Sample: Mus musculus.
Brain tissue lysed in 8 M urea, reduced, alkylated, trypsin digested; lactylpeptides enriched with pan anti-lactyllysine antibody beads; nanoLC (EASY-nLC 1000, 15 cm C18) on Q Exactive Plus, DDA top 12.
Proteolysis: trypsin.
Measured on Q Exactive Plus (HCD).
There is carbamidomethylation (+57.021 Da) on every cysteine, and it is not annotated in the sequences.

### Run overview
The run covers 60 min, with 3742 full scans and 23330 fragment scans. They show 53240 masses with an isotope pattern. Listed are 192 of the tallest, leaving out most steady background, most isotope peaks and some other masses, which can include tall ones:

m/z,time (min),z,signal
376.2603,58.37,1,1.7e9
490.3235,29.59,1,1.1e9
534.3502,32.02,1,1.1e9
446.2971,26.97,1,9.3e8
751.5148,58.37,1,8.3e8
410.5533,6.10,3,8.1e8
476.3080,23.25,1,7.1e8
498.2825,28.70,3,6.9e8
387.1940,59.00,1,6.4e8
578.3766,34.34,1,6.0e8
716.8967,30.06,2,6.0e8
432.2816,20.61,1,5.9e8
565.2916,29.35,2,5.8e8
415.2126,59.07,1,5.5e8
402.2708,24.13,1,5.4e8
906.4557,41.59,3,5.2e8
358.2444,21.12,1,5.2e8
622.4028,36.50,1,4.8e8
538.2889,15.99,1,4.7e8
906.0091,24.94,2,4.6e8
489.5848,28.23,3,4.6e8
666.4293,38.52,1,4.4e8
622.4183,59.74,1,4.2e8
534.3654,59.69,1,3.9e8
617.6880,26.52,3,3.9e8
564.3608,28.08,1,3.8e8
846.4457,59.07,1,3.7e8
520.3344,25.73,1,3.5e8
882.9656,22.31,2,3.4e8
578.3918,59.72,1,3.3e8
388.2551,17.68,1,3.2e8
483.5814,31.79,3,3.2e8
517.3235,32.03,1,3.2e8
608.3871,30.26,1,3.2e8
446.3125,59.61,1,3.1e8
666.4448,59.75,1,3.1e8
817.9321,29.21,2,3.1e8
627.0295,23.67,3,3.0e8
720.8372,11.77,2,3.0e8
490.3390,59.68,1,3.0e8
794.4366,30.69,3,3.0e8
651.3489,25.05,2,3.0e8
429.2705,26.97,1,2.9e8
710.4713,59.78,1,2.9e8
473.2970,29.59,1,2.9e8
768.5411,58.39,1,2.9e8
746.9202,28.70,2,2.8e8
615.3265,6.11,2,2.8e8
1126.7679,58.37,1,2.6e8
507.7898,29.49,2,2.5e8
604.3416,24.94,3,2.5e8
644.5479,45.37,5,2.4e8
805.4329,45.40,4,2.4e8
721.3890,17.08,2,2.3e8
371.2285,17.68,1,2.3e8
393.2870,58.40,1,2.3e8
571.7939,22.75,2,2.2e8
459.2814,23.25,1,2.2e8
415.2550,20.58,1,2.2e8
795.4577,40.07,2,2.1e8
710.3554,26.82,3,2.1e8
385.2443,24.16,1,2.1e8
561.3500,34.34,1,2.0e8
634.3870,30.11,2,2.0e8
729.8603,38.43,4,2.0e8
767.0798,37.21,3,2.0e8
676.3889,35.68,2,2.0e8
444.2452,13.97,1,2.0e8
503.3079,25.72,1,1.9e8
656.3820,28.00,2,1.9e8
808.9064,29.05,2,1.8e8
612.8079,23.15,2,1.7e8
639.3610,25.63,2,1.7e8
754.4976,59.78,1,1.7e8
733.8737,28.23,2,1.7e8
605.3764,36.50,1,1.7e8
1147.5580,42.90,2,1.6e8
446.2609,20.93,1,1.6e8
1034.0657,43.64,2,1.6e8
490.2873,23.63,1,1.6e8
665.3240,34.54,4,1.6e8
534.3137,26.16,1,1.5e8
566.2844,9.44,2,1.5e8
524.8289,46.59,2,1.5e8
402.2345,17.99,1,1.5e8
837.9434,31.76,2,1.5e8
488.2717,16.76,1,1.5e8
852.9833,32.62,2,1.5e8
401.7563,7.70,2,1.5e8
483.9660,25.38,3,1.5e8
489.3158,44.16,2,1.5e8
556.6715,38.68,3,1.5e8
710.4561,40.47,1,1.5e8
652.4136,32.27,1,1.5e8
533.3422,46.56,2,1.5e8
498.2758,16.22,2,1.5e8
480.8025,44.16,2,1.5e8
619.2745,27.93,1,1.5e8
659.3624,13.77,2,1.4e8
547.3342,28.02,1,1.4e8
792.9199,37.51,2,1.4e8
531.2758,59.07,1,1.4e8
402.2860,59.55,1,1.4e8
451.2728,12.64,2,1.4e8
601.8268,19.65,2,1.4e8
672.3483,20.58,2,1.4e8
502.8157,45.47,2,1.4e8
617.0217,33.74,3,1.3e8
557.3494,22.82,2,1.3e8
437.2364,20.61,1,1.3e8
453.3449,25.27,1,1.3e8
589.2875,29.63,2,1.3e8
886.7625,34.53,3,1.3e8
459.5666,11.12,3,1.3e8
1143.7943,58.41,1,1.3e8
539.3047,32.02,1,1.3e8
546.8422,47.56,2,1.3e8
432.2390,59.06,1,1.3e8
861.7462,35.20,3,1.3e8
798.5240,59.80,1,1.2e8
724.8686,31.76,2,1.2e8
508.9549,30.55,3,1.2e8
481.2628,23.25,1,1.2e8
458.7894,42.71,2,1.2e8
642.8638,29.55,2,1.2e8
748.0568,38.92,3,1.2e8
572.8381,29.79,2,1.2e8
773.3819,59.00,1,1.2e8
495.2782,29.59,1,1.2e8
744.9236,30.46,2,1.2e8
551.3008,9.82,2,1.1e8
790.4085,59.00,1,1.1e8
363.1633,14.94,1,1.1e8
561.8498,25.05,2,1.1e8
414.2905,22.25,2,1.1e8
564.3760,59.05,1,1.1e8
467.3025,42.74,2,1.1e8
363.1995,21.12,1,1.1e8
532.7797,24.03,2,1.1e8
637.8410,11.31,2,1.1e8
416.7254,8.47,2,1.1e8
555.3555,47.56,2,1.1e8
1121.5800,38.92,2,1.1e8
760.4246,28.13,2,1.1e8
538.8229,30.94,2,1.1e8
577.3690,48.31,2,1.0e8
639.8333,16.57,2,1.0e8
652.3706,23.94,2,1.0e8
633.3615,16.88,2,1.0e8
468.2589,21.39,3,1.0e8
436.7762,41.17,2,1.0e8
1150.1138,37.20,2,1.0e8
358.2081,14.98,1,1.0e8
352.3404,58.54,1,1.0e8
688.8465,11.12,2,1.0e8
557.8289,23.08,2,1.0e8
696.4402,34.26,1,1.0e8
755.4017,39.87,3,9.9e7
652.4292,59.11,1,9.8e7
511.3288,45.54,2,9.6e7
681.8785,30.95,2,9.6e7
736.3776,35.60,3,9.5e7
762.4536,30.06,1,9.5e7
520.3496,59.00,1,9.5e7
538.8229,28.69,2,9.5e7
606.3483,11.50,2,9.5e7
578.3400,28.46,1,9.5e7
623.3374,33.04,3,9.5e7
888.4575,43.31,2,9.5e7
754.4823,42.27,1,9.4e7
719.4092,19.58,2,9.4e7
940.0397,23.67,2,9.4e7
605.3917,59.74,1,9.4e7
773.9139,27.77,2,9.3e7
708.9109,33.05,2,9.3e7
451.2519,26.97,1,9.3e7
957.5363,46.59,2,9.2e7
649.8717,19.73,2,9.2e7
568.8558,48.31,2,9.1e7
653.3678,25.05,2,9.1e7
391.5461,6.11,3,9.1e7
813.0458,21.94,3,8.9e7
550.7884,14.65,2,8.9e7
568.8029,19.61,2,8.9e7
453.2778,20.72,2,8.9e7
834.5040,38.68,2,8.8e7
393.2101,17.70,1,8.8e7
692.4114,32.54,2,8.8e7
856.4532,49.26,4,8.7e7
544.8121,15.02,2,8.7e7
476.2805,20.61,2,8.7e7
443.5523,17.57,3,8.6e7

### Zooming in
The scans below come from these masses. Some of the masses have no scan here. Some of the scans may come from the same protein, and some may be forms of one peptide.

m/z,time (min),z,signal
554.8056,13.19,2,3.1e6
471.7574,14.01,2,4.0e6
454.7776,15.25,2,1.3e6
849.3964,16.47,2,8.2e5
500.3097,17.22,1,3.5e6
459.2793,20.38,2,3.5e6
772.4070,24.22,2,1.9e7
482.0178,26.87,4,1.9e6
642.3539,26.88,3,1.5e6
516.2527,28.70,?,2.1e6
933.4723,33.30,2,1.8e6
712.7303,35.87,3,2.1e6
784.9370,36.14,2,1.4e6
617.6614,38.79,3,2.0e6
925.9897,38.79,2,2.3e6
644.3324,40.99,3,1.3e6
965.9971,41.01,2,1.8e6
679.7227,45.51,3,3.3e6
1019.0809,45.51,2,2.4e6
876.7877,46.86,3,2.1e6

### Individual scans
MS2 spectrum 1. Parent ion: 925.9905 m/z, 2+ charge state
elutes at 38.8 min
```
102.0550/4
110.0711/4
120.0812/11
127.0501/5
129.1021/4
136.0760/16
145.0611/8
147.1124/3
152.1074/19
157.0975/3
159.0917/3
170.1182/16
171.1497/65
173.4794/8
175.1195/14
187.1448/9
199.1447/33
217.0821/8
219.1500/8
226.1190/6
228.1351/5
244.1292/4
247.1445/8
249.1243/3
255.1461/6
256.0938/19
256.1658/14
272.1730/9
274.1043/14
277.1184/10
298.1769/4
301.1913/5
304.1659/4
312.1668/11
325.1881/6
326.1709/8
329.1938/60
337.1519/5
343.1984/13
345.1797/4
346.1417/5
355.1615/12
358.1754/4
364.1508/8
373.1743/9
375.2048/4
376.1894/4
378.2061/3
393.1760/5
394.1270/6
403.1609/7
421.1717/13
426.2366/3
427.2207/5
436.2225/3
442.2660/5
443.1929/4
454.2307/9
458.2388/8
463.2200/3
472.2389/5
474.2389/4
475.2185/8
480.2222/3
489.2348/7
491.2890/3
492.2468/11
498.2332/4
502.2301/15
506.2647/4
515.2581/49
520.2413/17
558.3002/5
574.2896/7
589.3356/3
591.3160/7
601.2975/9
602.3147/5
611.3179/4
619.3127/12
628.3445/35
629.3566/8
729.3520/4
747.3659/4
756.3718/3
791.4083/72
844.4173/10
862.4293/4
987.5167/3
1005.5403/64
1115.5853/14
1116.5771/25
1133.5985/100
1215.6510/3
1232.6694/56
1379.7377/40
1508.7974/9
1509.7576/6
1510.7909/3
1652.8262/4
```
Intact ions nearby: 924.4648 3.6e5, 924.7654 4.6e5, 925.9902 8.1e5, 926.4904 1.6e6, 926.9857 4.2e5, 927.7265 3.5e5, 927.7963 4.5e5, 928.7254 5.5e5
Explained peaks:
  1133.5985 y9
  791.4083 y7
  171.1497 a2
  1005.5403 y8
  329.1938 y3
  1232.6694 y10
  515.2581 y5
  1379.7377 y11
  628.3445 y6
  199.1447 b2
  1116.5771 y9-NH3
  256.0938 internal GSE-H2O
  136.0760 imm Y
  274.1043 internal GSE
  256.1658 b3
  175.1195 y1
  1115.5853 y9-H2O
  343.1984 b4
  421.1717 internal GSEF
  619.3127 b6
  120.0812 imm F
  312.1668 y3-NH3
  277.1184 internal EF
  601.2975 b6-H2O
  454.2307 b5-H2O
  272.1730 y2
  373.1743 internal VGSE
  247.1445 internal FV
  217.0821 internal SE
  458.2388 y4
  364.1508 internal SEF
  219.1500 internal FV-CO
  145.0611 internal GS
  591.3160 a6
  255.1461 y2-NH3
  325.1881 b4-H2O
  226.1190 internal VGS-H2O
  472.2389 b5
  442.2660 internal VQK(hib)
  127.0501 internal GS-H2O
  228.1351 internal VQ
  346.1417 internal SEF-H2O
  558.3002 y9-H2O 2+
  498.2332 y5-NH3
  129.1021 internal VG-CO
  506.2647 internal QK(hib)Y
  1652.8262 y14
  375.2048 internal FVQ
  376.1894 internal EFV
  358.1754 internal EFV-H2O
  244.1292 internal VGS
  102.0550 imm E
  611.3179 y6-NH3
  463.2200 internal SEFV
  491.2890 internal K(hib)YL
  249.1243 internal EF-CO
  589.3356 internal FVQK(hib)
  378.2061 internal K(hib)Y
  1215.6510 y10-NH3
  157.0975 internal VG
Candidate sequences:
* VVGSEFVQK(hib)YLGEGPR - 90%
Source protein: 26S proteasome regulatory subunit 6B (Psmc4, P54775)

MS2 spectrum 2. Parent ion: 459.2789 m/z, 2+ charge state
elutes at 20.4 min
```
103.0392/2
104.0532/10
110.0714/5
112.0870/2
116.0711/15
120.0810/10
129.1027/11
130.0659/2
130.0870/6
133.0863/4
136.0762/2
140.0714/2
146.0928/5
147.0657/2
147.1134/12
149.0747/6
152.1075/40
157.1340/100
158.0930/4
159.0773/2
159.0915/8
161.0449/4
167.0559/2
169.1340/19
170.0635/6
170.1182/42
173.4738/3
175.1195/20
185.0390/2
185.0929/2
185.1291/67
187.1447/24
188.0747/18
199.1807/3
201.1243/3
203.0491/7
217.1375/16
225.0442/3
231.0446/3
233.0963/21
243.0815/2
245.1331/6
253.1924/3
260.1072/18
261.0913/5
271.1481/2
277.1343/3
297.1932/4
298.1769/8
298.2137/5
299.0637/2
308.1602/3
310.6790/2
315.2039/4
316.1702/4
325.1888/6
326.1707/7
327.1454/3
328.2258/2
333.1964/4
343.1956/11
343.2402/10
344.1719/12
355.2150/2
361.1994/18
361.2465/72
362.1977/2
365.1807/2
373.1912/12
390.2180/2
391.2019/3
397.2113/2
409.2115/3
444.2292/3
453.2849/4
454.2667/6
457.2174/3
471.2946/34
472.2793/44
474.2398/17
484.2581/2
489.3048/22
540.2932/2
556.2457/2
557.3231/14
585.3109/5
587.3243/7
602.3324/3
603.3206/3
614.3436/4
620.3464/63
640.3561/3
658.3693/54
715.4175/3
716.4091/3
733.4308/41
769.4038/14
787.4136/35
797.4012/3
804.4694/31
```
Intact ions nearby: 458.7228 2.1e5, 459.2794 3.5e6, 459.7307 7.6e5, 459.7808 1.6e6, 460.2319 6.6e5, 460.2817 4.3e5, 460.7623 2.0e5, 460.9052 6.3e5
Explained peaks:
  157.1340 a2
  361.2465 y2
  185.1291 b2
  620.3464 y4
  472.2793 y3-NH3
  733.4308 y5
  471.2946 y3-H2O
  804.4694 y6
  489.3048 y3
  260.1072 internal MQ
  474.2398 internal MQK(hib)
  217.1375 internal LM-CO
  373.1912 internal LMQ
  147.1134 y1
  129.1027 y1-H2O
  104.0532 imm M
  587.3243 internal LMQK(hib)
  245.1331 internal LM
  130.0870 y1-NH3
  298.2137 b3
  316.1702 internal ALM
  602.3324 y4-H2O
  444.2292 internal ALMQ
  716.4091 y5-NH3
  603.3206 y4-NH3
  310.6790 y4 2+
Candidate sequences:
* LALMQK(hib)K - 90%
Source protein: Protein RUFY3 (Rufy3, Q9D394) (or a close relative)

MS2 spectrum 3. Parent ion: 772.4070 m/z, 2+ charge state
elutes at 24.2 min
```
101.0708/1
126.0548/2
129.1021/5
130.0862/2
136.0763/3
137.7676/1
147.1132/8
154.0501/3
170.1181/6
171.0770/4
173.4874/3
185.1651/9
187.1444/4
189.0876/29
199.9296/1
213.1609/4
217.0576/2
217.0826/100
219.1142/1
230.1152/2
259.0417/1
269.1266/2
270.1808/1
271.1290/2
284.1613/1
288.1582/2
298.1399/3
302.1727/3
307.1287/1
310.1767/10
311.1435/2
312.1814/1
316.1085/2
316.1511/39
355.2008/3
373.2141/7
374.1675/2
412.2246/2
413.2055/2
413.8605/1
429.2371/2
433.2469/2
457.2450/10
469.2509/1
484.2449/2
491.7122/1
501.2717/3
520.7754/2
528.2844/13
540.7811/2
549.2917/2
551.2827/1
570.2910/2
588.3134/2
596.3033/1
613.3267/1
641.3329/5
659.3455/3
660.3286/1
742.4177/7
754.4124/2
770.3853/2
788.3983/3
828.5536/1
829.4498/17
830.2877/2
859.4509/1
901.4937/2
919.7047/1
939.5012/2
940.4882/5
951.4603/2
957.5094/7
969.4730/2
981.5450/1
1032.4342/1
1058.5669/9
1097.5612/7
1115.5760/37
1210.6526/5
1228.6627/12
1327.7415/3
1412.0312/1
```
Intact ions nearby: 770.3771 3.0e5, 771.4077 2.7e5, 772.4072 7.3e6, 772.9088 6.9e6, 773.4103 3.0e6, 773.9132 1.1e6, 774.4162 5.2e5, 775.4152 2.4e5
Explained peaks:
  217.0826 b2
  316.1511 b3
  1115.5760 y9
  189.0876 a2
  829.4498 y6
  528.2844 y4
  1228.6627 y10
  310.1767 y2
  457.2450 y3
  185.1651 internal VL-CO
  1058.5669 y8
  147.1132 y1
  1097.5612 y9-H2O
  742.4177 y5
  957.5094 y7
  940.4882 y7-NH3
  1210.6526 y10-H2O
  129.1021 y1-H2O
  213.1609 internal VL
  1327.7415 y11
  302.1727 internal SK(hib)
  298.1399 b3-H2O
  501.2717 internal QSK(hib)A
  136.0763 imm Y
  130.0862 y1-NH3
  549.2917 y9-H2O 2+
  288.1582 a3
  520.7754 y8-H2O 2+
  374.1675 internal GTQS
  230.1152 internal TQ
  429.2371 b4
  433.2469 internal K(hib)AF
  939.5012 y7-H2O
  270.1808 internal VLG
  219.1142 internal AF
  101.0708 imm Q
  284.1613 internal SK(hib)-H2O
Candidate sequences:
* SEVLGTQSK(hib)AFYK - 90%
Source protein: Synaptobrevin homolog YKT6 (Ykt6, Q9CQW1)

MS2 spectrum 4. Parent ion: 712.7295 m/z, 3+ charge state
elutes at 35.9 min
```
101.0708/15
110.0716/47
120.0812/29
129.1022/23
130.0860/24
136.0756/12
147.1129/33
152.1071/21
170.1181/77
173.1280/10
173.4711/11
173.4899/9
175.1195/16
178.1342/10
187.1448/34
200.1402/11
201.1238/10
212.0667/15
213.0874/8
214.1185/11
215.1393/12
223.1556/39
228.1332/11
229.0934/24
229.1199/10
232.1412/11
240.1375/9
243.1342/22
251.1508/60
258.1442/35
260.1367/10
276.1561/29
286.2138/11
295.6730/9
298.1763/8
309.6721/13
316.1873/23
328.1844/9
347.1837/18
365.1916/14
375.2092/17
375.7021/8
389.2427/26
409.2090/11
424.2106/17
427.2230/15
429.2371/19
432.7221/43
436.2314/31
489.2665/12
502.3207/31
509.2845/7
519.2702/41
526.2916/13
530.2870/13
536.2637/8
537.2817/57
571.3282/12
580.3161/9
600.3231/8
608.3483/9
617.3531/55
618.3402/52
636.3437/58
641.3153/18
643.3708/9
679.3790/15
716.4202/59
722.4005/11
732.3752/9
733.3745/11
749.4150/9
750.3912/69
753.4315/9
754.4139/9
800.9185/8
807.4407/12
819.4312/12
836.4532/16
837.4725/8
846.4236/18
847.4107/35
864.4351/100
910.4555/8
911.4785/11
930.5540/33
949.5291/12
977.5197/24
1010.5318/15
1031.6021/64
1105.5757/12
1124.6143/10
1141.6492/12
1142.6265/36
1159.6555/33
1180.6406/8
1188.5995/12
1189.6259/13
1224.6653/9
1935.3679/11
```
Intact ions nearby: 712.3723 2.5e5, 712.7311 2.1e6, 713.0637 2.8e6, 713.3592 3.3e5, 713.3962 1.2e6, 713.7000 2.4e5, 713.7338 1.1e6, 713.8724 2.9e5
Explained peaks:
  864.4351 b8
  750.3912 b7
  1031.6021 y8
  251.1508 b2
  716.4202 y6
  636.3437 b6
  537.2817 b5
  617.3531 y5
  618.3402 b6-H2O
  110.0716 imm H
  432.7221 b8 2+
  519.2702 b5-H2O
  223.1556 a2
  1142.6265 y9-NH3
  258.1442 y2-H2O
  847.4107 b8-NH3
  147.1129 y1
  1159.6555 y9
  930.5540 y7
  436.2314 b4
  502.3207 y4
  276.1561 y2
  389.2427 y3
  977.5197 b9
  130.0860 y1-NH3
  229.0934 internal NN
  316.1873 internal TK(hib)
  129.1022 y1-H2O
  243.1342 internal LE
  429.2371 internal K(hib)VD
  347.1837 b3-H2O
  846.4236 b8-H2O
  424.2106 b8-NH3 2+
  101.0708 imm Q
  365.1916 b3
  309.6721 b6-H2O 2+
  530.2870 internal TK(hib)VD
  571.3282 y9-H2O 2+
  215.1393 internal LE-CO
  1141.6492 y9-H2O
  949.5291 a9
  489.2665 b9 2+
  1105.5757 b10
  214.1185 internal VN
  722.4005 a7
  228.1332 internal LN
  200.1402 internal LN-CO
  173.1280 internal TV-CO
  260.1367 b5-H2O 2+
  229.1199 internal DL
  201.1238 internal TV
  732.3752 b7-H2O
  375.7021 b7 2+
  600.3231 y5-NH3
  298.1763 internal TK(hib)-H2O
  509.2845 a5
Candidate sequences:
* HLNATVNNLQTK(hib)VDLLEK - 90%
Source protein: Protein RUFY3 (Rufy3, Q9D394)

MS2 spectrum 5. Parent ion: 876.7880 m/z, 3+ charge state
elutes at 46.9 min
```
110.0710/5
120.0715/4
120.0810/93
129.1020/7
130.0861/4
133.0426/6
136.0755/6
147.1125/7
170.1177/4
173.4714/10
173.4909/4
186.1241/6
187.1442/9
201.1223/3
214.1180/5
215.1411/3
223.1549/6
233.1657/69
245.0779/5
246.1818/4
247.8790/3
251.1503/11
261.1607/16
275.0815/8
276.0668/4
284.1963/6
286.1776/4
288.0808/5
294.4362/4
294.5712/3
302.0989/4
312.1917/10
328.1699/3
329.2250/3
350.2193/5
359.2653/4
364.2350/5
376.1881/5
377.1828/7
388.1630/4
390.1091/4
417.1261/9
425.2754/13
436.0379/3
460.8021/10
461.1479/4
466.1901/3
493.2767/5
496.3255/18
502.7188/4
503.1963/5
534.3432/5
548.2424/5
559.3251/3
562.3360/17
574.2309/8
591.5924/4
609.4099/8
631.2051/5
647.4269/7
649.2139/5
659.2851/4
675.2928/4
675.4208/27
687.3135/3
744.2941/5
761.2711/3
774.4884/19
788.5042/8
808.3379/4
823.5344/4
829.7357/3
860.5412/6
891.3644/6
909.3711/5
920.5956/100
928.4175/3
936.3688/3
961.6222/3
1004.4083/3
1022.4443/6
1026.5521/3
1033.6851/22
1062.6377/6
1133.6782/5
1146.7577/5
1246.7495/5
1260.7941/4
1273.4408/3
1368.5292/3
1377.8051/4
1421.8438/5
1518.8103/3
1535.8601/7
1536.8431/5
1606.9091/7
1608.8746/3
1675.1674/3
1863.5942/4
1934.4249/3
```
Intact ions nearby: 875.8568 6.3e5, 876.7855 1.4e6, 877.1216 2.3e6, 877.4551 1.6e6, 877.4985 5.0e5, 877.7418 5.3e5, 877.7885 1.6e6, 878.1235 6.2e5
Explained peaks:
  920.5956 y7
  120.0810 imm F
  233.1657 a2
  675.4208 internal PK(hib)LHI
  1033.6851 y8
  774.4884 internal PK(hib)LHIV
  496.3255 y4
  562.3360 internal PK(hib)LH
  261.1607 b2
  425.2754 internal LPK(hib)
  251.1503 internal LH
  312.1917 internal PK(hib)
  460.8021 y7 2+
  417.1261 internal DGDE
  187.1442 internal TL-CO
  609.4099 y5
  275.0815 internal CN
  147.1125 y1
  129.1020 y1-H2O
  1606.9091 y13
  1535.8601 y12
  133.0426 imm C(cam)
  223.1549 internal LH-CO
  891.3644 b8-H2O
  1022.4443 b9
  284.1963 internal PK(hib)-CO
  503.1963 internal DCNL
  288.0808 internal DGD
  364.2350 internal LHI
  376.1881 b3
  245.0779 internal DE
  1146.7577 y9
  548.2424 b5
  350.2193 internal HIV
  909.3711 b8
  110.0710 imm H
  276.0668 internal DC
  388.1630 internal CNL
  359.2653 y3
  1260.7941 y10
  302.0989 internal GDE
  390.1091 internal DCN
  823.5344 y6
  286.1776 internal TLA
  461.1479 internal ADCN
  130.0861 y1-NH3
  246.1818 y2
  215.1411 internal TL
  1518.8103 y12-NH3
  1368.5292 b12
Candidate sequences:
* FLDGDEMTLADCNLLPK(hib)LHIVK - 90%
Source protein: Chloride intracellular channel protein 4 (Clic4, Q9QYB1)

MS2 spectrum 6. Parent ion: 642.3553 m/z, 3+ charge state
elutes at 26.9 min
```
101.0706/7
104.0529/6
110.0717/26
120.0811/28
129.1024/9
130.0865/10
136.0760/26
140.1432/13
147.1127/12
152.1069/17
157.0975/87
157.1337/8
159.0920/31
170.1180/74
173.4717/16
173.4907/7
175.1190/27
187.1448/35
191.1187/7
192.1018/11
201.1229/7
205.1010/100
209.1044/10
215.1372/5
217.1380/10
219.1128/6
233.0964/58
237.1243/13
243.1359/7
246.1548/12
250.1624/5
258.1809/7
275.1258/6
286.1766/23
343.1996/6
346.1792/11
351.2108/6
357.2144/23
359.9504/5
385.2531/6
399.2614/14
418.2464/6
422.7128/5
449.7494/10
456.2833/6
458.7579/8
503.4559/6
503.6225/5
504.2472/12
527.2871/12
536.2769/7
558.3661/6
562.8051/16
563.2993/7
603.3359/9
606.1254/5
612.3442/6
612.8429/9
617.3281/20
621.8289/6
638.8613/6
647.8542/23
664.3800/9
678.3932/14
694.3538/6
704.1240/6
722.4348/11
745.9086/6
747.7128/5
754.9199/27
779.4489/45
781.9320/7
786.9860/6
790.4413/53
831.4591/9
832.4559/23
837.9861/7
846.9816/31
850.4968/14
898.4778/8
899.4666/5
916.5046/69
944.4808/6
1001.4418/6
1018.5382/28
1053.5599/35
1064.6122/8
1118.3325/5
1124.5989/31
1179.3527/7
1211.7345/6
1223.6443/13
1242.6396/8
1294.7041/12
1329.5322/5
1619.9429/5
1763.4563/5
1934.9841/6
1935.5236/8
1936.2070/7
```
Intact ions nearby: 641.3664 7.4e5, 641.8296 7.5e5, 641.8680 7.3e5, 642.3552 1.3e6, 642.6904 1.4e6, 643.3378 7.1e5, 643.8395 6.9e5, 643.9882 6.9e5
Explained peaks:
  205.1010 a2
  916.5046 y8
  233.0964 b2
  790.4413 y14 2+
  779.4489 y7
  1053.5599 y9
  1124.5989 y10
  846.9816 y15 2+
  120.0811 imm F
  175.1190 y1
  754.9199 y13 2+
  110.0717 imm H
  357.2144 internal AK(hib)A
  647.8542 y12 2+
  286.1766 internal AK(hib)
  562.8051 y10 2+
  678.3932 y6
  399.2614 internal LAK(hib)
  1294.7041 y12
  527.2871 y9 2+
  346.1792 b3
  209.1044 internal AH
  449.7494 y8-H2O 2+
  603.3359 y11-H2O 2+
  458.7579 y8 2+
  898.4778 y8-H2O
  258.1809 internal AK(hib)-CO
  191.1187 internal AF-CO
  781.9320 y14-NH3 2+
  837.9861 y15-H2O 2+
  219.1128 internal AF
  275.1258 internal HH
  638.8613 y12-H2O 2+
  745.9086 y13-H2O 2+
  104.0529 imm M
  612.3442 y11 2+
  456.2833 internal AK(hib)AV
  418.2464 y3-NH3
  899.4666 y8-NH3
Candidate sequences:
* TMLAK(hib)AVAHHTTAAFIR - 90%
Source protein: 26S proteasome regulatory subunit 6B (Psmc4, P54775)

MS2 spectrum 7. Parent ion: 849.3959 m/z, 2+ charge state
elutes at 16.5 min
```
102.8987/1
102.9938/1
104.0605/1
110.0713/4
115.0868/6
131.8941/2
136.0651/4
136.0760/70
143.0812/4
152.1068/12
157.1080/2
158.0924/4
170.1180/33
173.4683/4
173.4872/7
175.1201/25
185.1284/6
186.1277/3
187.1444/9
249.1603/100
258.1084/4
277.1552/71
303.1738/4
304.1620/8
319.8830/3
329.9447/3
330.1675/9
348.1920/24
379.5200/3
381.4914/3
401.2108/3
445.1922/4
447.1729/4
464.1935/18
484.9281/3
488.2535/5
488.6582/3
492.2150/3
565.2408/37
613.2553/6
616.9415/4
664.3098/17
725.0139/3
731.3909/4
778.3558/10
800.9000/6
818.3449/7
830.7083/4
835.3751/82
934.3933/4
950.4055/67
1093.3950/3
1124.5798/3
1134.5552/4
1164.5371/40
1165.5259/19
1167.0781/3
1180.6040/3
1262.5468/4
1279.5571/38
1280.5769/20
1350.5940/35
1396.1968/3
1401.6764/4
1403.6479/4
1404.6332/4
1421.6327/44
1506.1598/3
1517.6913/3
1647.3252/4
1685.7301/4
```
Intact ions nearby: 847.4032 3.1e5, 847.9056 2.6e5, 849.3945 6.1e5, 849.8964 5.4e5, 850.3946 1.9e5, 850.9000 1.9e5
Explained peaks:
  249.1603 a2
  835.3751 y7
  277.1552 b2
  136.0760 imm Y
  950.4055 y8
  1421.6327 y12
  1164.5371 y9
  1279.5571 y10
  565.2408 y4
  1350.5940 y11
  175.1201 y1
  348.1920 b3
  464.1935 y3
  664.3098 y5
  778.3558 y6
  330.1675 internal DK(hib)
  304.1620 y2
  818.3449 y7-NH3
  185.1284 internal LA
  115.0868 internal AA-CO
  445.1922 internal DK(hib)D
  158.0924 y1-NH3
  258.1084 internal AAD
  1262.5468 y10-NH3
  143.0812 internal AA
  1517.6913 y13-NH3
  157.1080 y1-H2O
Candidate sequences:
* YLAADK(hib)DGNVTCER - 90%
Source protein: Fascin (Fscn1, Q61553)

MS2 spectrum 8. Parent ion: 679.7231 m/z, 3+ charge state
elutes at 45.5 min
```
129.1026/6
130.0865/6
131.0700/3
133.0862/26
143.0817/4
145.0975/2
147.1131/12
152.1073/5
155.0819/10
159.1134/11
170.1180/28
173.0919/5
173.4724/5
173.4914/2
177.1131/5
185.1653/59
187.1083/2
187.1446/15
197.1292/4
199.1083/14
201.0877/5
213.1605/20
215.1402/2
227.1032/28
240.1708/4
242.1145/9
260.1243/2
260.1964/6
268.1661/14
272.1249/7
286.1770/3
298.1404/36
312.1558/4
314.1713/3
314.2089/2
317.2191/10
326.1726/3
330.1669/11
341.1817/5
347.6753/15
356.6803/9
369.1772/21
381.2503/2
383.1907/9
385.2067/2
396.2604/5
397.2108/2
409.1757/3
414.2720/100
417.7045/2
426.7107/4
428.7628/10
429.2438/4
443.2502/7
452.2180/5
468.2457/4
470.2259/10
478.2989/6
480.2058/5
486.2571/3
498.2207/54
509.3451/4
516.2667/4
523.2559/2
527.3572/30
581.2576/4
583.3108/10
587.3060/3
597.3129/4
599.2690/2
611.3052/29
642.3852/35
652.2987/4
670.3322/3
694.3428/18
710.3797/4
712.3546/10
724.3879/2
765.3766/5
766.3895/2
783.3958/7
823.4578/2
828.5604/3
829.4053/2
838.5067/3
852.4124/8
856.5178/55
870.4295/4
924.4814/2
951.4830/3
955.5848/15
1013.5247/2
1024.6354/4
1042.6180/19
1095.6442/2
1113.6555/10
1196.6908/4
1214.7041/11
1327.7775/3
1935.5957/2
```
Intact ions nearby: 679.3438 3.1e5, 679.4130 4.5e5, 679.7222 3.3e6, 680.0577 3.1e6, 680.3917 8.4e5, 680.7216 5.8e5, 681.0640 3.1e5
Explained peaks:
  414.2720 y4
  185.1653 a2
  856.5178 y7
  498.2207 internal PEAAE
  298.1404 internal PEA
  642.3852 y6
  527.3572 y5
  611.3052 internal PEAAEI
  227.1032 internal PE
  369.1772 internal PEAA
  213.1605 b2
  1042.6180 y9
  187.1446 internal IT-CO
  955.5848 y8
  268.1661 internal LPG
  199.1083 internal PE-CO
  147.1131 y1
  159.1134 y3 2+
  1214.7041 y11
  330.1669 internal K(hib)D
  1113.6555 y10
  155.0819 internal PG
  317.2191 y3
  428.7628 y7 2+
  242.1145 internal TAS-H2O
  383.1907 internal DLPG
  443.2502 internal K(hib)DL
  272.1249 internal EAA
  129.1026 y1-H2O
  260.1964 y2
  478.2989 y8 2+
  130.0865 y1-NH3
  396.2604 y4-H2O
  173.0919 internal TA
  201.0877 internal EA
  516.2667 internal SVK(hib)D
  197.1292 internal VP
  143.0817 internal AA
  710.3797 b7
  1196.6908 y11-H2O
  326.1726 internal VPE
  286.1770 internal ITA
  1327.7775 y12
  838.5067 y7-H2O
  314.1713 internal AEI
  215.1402 internal IT
  385.2067 internal AAEI
  260.1243 internal TAS
  1095.6442 y10-H2O
  187.1083 internal SV
  381.2503 internal LPGL
  145.0975 internal TA-CO
  314.2089 internal VK(hib)
  397.2108 internal VPEA
  823.4578 b8
Candidate sequences:
* LVPEAAEITASVK(hib)DLPGLK - 90%
Source protein: Protein RUFY3 (Rufy3, Q9D394)

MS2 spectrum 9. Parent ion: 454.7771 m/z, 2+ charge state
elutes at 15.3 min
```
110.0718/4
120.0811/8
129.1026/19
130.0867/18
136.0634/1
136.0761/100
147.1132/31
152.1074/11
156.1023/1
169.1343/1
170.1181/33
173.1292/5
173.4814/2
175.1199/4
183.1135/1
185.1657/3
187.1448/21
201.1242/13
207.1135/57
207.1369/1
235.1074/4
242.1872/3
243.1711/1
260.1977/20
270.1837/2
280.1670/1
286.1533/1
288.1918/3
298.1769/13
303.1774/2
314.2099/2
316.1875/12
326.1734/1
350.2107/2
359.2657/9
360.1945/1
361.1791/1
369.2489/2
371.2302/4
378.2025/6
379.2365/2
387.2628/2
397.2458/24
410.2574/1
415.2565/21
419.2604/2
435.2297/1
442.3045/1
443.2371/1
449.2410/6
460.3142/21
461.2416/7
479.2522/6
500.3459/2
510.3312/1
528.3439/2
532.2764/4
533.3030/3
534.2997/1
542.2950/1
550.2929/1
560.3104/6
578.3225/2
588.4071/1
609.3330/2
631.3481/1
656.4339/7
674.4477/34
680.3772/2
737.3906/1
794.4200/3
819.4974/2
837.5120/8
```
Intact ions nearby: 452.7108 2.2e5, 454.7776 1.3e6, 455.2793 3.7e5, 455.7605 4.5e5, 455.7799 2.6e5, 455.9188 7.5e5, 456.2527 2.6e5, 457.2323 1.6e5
Explained peaks:
  136.0761 imm Y
  207.1135 a2
  674.4477 y5
  147.1132 y1
  397.2458 internal K(hib)TV-H2O
  415.2565 internal K(hib)TV
  460.3142 y4
  260.1977 y2
  129.1026 y1-H2O
  130.0867 y1-NH3
  201.1242 internal TV
  298.1769 internal K(hib)T-H2O
  316.1875 internal K(hib)T
  359.2657 y3
  837.5120 y6
  656.4339 y5-H2O
  461.2416 internal YK(hib)T-H2O
  378.2025 internal YK(hib)
  479.2522 internal YK(hib)T
  449.2410 b3
  173.1292 internal TV-CO
  532.2764 b4-H2O
  235.1074 b2
  288.1918 internal K(hib)T-CO
  242.1872 y2-H2O
  419.2604 y6 2+
  578.3225 internal YK(hib)TV
  528.3439 internal K(hib)TVI
  819.4974 y6-H2O
  314.2099 internal TVI
  350.2107 internal YK(hib)-CO
  243.1711 y2-NH3
  550.2929 b4
  442.3045 y4-H2O
  183.1135 internal TV-H2O
  631.3481 b5-H2O
  410.2574 y6-H2O 2+
Candidate sequences:
* AYK(hib)TVIK - 90%
Source protein: 26S proteasome regulatory subunit 6B (Psmc4, P54775)

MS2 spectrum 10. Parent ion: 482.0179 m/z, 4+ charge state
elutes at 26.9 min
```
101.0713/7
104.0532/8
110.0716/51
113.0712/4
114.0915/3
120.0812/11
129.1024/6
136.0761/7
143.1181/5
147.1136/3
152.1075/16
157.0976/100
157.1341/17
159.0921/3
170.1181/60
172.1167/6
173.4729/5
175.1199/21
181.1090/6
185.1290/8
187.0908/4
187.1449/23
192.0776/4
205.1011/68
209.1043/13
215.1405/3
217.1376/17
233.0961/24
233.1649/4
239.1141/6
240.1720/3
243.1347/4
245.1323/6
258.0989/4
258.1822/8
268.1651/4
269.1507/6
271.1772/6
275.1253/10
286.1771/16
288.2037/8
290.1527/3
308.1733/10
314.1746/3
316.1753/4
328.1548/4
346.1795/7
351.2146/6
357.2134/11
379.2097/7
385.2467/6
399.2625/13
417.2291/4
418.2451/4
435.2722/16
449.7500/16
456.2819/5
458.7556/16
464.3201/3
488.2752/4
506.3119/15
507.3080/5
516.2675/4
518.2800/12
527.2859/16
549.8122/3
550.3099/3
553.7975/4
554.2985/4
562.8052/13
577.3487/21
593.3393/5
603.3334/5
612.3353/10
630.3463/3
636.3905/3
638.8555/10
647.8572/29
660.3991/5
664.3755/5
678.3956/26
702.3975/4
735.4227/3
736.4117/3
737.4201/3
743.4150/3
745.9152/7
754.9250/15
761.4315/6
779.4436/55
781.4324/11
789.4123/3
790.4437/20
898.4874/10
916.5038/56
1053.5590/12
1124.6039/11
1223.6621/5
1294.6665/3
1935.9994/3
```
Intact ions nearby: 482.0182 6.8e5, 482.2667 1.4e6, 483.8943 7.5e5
Same neutral mass as scan 6, in a different charge state and at about the same time. The peaks in common include that scan's y9, y9 2+, y10, y10 2+, y11 2+, y12 2+, y13 2+ and y14 2+.
Explained peaks:
  205.1011 a2
  916.5038 y8
  779.4436 y7
  110.0716 imm H
  647.8572 y12 2+
  678.3956 y6
  233.0961 b2
  577.3487 y5
  175.1199 y1
  790.4437 y14 2+
  157.1341 internal LA-CO
  217.1376 internal ML-CO
  527.2859 y9 2+
  449.7500 y8-H2O 2+
  458.7556 y8 2+
  286.1771 internal AK(hib)
  435.2722 y3
  754.9250 y13 2+
  506.3119 y4
  209.1043 internal AH
  562.8052 y10 2+
  399.2625 internal LAK(hib)
  1053.5590 y9
  518.2800 y9-H2O 2+
  120.0812 imm F
  357.2134 internal AK(hib)A
  781.4324 y14-H2O 2+
  1124.6039 y10
  638.8555 y12-H2O 2+
  612.3353 y11 2+
  275.1253 internal HH
  308.1733 internal VAH
  898.4874 y8-H2O
  288.2037 y2
  104.0532 imm M
  258.1822 internal AK(hib)-CO
  185.1290 internal LA
  745.9152 y13-H2O 2+
  346.1795 b3
  379.2097 internal AVAH
  385.2467 internal K(hib)AV
  271.1772 y2-NH3
  245.1323 internal ML
  181.1090 internal AH-CO
  239.1141 internal HT
  761.4315 y7-H2O
  1223.6621 y11
  603.3334 y11-H2O 2+
  456.2819 internal AK(hib)AV
  418.2451 y3-NH3
  554.2985 y10-NH3 2+
  553.7975 y10-H2O 2+
  702.3975 b6
  316.1753 b5 2+
  290.1527 internal AAF
Candidate sequences:
* TMLAK(hib)AVAHHTTAAFIR - 90%
Source protein: 26S proteasome regulatory subunit 6B (Psmc4, P54775)

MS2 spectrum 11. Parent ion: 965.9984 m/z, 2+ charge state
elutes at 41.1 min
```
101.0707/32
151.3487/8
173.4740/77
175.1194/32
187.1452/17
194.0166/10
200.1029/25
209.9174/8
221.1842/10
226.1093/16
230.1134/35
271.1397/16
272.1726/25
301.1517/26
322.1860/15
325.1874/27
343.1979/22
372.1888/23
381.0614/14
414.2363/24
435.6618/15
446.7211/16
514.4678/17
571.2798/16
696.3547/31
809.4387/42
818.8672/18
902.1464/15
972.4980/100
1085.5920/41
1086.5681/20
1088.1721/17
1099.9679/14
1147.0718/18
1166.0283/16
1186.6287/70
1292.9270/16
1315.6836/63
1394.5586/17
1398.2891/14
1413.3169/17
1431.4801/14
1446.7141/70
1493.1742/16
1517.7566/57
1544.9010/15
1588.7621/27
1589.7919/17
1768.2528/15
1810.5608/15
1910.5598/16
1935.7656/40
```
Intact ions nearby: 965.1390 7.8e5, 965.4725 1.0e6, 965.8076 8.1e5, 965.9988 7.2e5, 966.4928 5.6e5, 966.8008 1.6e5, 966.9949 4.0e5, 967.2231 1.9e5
Explained peaks:
  972.4980 y6
  1446.7141 y10
  1186.6287 y8
  1315.6836 y9
  1517.7566 y11
  809.4387 y5
  1085.5920 y7
  230.1134 internal TQ
  175.1194 y1
  101.0707 imm Q
  696.3547 y4
  325.1874 b3-H2O
  1588.7621 y12
  301.1517 internal TQA
  200.1029 internal QA
  414.2363 b4
  372.1888 internal TQAA
  343.1979 b3
  187.1452 a2
  271.1397 internal QAA
  322.1860 y2
Candidate sequences:
* ITQAAMETIYLCK(hib)FR - 90%
Source protein: Protein RUFY3 (Rufy3, Q9D394)

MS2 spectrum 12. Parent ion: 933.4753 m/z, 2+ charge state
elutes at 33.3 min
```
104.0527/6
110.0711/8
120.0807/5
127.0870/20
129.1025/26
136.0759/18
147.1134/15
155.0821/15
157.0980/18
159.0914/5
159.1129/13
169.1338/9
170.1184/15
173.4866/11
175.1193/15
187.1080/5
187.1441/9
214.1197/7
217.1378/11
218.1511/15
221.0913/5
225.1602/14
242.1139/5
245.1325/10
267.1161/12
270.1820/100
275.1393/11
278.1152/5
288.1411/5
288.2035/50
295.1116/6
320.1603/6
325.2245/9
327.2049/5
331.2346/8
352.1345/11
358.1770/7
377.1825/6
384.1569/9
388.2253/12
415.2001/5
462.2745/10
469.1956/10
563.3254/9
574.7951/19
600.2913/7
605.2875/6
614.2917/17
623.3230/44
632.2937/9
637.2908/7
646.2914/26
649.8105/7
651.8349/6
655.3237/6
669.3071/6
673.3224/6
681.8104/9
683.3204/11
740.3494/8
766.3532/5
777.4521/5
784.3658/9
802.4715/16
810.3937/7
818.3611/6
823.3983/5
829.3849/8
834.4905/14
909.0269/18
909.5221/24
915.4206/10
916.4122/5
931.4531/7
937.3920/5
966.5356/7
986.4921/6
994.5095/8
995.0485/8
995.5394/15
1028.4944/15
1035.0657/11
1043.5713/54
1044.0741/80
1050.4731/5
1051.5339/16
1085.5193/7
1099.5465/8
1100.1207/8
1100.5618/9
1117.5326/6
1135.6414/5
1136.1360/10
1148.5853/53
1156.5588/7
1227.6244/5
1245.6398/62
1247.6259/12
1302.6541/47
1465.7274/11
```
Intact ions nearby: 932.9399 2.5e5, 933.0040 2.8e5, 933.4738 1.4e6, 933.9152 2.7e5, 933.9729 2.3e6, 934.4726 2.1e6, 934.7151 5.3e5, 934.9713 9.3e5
Explained peaks:
  270.1820 b3
  1245.6398 y11
  1148.5853 y10
  1302.6541 y12
  623.3230 y11 2+
  129.1025 a2
  574.7951 y10 2+
  157.0980 b2
  136.0759 imm Y
  1051.5339 y9
  218.1511 y2
  147.1134 y1
  352.1345 internal MYG
  1465.7274 y13
  683.3204 internal PPGCGK(hib)
  462.2745 y4
  563.3254 y5
  331.2346 y3
  994.5095 y8
  104.0527 imm M
  651.8349 y12 2+
  415.2001 internal YGPP
  777.4521 y6
  1227.6244 y11-H2O
Candidate sequences:
* GVLMYGPPGCGK(hib)TMLAK - 90%
Source protein: 26S proteasome regulatory subunit 6B (Psmc4, P54775)

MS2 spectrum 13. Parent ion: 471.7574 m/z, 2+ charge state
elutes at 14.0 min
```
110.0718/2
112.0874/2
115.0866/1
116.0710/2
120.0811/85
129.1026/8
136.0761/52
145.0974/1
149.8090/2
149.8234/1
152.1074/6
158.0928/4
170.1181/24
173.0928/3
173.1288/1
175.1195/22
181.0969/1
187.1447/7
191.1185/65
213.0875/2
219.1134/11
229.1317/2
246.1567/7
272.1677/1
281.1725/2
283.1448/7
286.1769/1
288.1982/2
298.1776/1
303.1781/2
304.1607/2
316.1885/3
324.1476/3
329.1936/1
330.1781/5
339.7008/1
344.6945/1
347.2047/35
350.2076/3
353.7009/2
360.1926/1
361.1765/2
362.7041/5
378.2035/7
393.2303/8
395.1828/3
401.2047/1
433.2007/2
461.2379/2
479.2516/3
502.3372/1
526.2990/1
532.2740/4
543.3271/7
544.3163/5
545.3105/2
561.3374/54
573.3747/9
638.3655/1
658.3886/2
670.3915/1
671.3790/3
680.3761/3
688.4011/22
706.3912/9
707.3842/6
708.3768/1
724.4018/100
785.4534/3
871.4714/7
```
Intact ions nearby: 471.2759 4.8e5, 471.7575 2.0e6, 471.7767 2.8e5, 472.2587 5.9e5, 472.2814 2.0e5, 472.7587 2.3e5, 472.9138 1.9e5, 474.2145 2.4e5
Explained peaks:
  724.4018 y5
  120.0811 imm F
  191.1185 a2
  561.3374 y4
  136.0761 imm Y
  347.2047 y3
  175.1195 y1
  219.1134 b2
  706.3912 y5-H2O
  378.2035 internal YK(hib)
  246.1567 y2
  871.4714 y6
  543.3271 y4-H2O
  362.7041 y5 2+
  330.1781 y3-NH3
  544.3163 y4-NH3
  158.0928 y1-NH3
  479.2516 internal YK(hib)T
  350.2076 internal YK(hib)-CO
  316.1885 internal K(hib)T
  173.0928 internal TA
  229.1317 y2-NH3
  353.7009 y5-H2O 2+
  461.2379 internal YK(hib)T-H2O
  112.0874 imm R-NH3
  281.1725 y4 2+
  329.1936 y3-H2O
  145.0974 internal TA-CO
  298.1776 internal K(hib)T-H2O
  272.1677 y4-H2O 2+
Candidate sequences:
* AFYK(hib)TAR - 90%
Source protein: Synaptobrevin homolog YKT6 (Ykt6, Q9CQW1)

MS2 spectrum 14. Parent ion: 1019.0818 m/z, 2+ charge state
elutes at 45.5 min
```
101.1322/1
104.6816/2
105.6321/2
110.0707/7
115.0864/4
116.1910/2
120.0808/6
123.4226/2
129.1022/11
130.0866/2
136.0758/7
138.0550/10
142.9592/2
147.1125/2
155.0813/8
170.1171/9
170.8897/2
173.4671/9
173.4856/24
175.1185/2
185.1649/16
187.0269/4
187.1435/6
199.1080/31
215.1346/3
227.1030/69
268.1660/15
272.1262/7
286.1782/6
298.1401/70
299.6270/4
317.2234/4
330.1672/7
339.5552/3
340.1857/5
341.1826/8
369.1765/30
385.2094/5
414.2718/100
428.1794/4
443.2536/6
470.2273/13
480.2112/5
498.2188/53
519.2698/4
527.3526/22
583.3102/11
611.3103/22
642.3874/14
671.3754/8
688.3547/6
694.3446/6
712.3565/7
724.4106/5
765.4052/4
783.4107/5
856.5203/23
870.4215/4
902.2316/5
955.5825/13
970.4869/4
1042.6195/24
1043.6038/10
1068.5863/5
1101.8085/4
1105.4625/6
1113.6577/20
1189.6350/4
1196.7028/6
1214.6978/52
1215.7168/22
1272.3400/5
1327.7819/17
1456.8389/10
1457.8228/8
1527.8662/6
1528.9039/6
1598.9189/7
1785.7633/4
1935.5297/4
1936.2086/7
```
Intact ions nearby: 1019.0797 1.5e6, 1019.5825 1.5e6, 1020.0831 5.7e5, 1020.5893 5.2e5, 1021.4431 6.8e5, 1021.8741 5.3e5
The same neutral mass as scan 8, in a different charge state and at about the same time. The peaks in common include that scan's y5, y6, y7, y8, y9, y10, y11 and y12.
Explained peaks:
  414.2718 y4
  298.1401 internal PEA
  498.2188 internal PEAAE
  1214.6978 y11
  369.1765 internal PEAA
  1042.6195 y9
  856.5203 y7
  527.3526 y5
  611.3103 internal PEAAEI
  1113.6577 y10
  1327.7819 y12
  185.1649 a2
  268.1660 internal LPG
  642.3874 y6
  955.5825 y8
  129.1022 y1-H2O
  1456.8389 y13
  272.1262 internal EAA
  1598.9189 y15
  286.1782 internal ITA
  1196.7028 y11-H2O
  1527.8662 y14
  443.2536 internal K(hib)DL
  385.2094 internal AAEI
  317.2234 y3
  130.0866 y1-NH3
  147.1125 y1
Candidate sequences:
* LVPEAAEITASVK(hib)DLPGLK - 90%
Source protein: Protein RUFY3 (Rufy3, Q9D394)

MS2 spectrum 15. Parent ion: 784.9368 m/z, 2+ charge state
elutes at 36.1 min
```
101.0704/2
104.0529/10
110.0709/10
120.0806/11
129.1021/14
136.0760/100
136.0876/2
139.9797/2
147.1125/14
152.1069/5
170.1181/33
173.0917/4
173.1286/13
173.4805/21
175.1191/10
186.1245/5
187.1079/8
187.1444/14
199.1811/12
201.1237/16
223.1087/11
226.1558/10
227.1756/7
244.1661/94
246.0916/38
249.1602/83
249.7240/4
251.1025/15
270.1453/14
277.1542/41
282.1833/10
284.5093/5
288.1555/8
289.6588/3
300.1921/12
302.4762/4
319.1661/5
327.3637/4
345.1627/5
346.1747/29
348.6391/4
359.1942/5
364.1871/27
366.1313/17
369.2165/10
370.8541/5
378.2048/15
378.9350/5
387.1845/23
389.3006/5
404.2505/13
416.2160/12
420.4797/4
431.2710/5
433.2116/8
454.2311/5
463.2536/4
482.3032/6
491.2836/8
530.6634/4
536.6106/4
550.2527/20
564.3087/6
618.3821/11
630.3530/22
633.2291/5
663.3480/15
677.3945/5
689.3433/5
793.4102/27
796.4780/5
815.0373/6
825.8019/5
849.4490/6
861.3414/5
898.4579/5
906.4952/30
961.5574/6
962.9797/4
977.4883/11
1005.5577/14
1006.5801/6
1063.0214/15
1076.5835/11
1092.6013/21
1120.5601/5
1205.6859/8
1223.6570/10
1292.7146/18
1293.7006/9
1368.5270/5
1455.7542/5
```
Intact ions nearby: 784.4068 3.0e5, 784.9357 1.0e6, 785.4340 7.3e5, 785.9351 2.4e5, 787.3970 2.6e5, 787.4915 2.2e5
Explained peaks:
  136.0760 imm Y
  244.1661 y2
  249.1602 a2
  277.1542 b2
  906.4952 y7
  346.1747 b3-H2O
  364.1871 b3
  793.4102 y6
  630.3530 y5
  1092.6013 y9
  550.2527 internal YK(hib)GD
  1292.7146 y11
  201.1237 internal SL
  378.2048 internal YK(hib)
  663.3480 b11 2+
  251.1025 internal YS
  270.1453 internal SLS-H2O
  147.1125 y1
  1005.5577 y8
  129.1021 y1-H2O
  173.1286 internal SL-CO
  300.1921 internal LSV
  416.2160 y4
  223.1087 internal YS-CO
  226.1558 y2-H2O
  282.1833 internal LSV-H2O
  187.1079 internal SV
  491.2836 internal LYK(hib)
  1205.6859 y10
  288.1555 internal SLS
  564.3087 b5
  359.1942 y3
  1455.7542 y12
  463.2536 internal SVLY
Candidate sequences:
* LYSLSVLYK(hib)GDPK - 90%
Source protein: Synaptobrevin homolog YKT6 (Ykt6, Q9CQW1)

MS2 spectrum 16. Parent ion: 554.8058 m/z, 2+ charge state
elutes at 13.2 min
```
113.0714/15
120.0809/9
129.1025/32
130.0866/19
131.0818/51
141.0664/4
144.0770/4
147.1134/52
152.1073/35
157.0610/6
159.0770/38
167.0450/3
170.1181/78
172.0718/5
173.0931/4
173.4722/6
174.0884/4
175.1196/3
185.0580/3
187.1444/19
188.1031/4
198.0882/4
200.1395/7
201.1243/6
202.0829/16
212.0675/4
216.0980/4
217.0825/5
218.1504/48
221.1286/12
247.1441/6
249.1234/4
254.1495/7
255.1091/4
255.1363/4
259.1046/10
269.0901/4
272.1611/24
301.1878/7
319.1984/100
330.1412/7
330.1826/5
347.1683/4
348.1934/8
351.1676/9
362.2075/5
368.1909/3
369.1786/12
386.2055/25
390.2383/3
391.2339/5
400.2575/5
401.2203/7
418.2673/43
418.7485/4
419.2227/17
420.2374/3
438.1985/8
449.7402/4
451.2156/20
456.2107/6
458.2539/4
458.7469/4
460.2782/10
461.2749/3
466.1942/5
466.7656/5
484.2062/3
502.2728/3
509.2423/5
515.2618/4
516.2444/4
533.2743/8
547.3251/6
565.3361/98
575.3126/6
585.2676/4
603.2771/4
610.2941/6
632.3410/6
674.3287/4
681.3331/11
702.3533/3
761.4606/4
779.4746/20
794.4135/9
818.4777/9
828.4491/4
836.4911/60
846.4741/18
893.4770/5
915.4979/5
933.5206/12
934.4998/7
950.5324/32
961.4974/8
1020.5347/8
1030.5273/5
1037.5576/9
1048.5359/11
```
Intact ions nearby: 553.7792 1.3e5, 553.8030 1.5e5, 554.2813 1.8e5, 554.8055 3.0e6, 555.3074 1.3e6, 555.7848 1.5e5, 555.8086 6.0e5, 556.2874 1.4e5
Explained peaks:
  319.1984 y3
  565.3361 y5
  836.4911 y7
  147.1134 y1
  131.0818 a2
  218.1504 y2
  418.2673 y4
  159.0770 b2
  950.5324 y8
  129.1025 y1-H2O
  386.2055 internal NGK(hib)
  272.1611 internal GK(hib)
  779.4746 y6
  130.0866 y1-NH3
  202.0829 internal SN
  259.1046 internal SNG
  1037.5576 y9
  818.4777 y7-H2O
  120.0809 imm F
  1020.5347 y9-NH3
  533.2743 internal NGK(hib)F
  348.1934 internal FVT
  200.1395 y2-H2O
  330.1412 b4
  301.1878 y3-H2O
  547.3251 y5-H2O
  201.1243 y2-NH3
  247.1441 internal FV
  400.2575 y4-H2O
  362.2075 internal K(hib)F
  330.1826 internal FVT-H2O
  172.0718 internal NG
  466.7656 y8-H2O 2+
  255.1091 b3-H2O
  141.0664 b2-H2O
  174.0884 internal SN-CO
  144.0770 internal NG-CO
  173.0931 internal TA
  761.4606 y6-H2O
  418.7485 y7 2+
  461.2749 internal K(hib)FV
  390.2383 y6 2+
Candidate sequences:
* ASNGK(hib)FVTAK - 90%
Source protein: Fascin (Fscn1, Q61553)

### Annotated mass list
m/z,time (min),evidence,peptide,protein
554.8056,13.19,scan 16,ASNGK(hib)FVTAK,Fscn1
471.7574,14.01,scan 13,AFYK(hib)TAR,Ykt6
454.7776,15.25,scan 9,AYK(hib)TVIK,Psmc4
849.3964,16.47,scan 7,YLAADK(hib)DGNVTCER,Fscn1
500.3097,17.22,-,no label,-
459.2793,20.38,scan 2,LALMQK(hib)K,Rufy3 (or a close relative)
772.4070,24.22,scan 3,SEVLGTQSK(hib)AFYK,Ykt6
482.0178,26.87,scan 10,TMLAK(hib)AVAHHTTAAFIR,Psmc4
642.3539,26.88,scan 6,TMLAK(hib)AVAHHTTAAFIR,Psmc4
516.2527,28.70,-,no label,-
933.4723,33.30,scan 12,GVLMYGPPGCGK(hib)TMLAK,Psmc4
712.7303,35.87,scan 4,HLNATVNNLQTK(hib)VDLLEK,Rufy3
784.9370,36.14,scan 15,LYSLSVLYK(hib)GDPK,Ykt6
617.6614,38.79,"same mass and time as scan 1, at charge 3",VVGSEFVQK(hib)YLGEGPR,Psmc4
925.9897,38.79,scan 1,VVGSEFVQK(hib)YLGEGPR,Psmc4
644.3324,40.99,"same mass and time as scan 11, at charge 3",ITQAAMETIYLCK(hib)FR,Rufy3
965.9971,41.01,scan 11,ITQAAMETIYLCK(hib)FR,Rufy3
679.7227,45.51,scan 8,LVPEAAEITASVK(hib)DLPGLK,Rufy3
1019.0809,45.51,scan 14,LVPEAAEITASVK(hib)DLPGLK,Rufy3
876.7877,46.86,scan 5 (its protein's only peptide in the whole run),FLDGDEMTLADCNLLPK(hib)LHIVK,Clic4 (rests on one peptide)

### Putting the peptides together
- Scans 1, 6, 9, 10 and 12: 4 peptides of 26S proteasome regulatory subunit 6B (Psmc4, P54775). These scans cover residues 201-245 and 402-408 of its 418 residues.
- Scans 2, 4, 8, 11 and 14: 4 peptides of Protein RUFY3 (Rufy3, Q9D394). These scans cover residues 18-32, 139-157, 169-175 and 273-290 of its 469 residues. 1 of the peptides could also come from a close relative.
- Scans 3, 13 and 15: 3 peptides of Synaptobrevin homolog YKT6 (Ykt6, Q9CQW1). These scans cover residues 3-15 and 174-189 of its 198 residues.
- Scans 7 and 16: 2 peptides of Fascin (Fscn1, Q61553). These scans cover residues 69-82 and 349-358 of its 493 residues.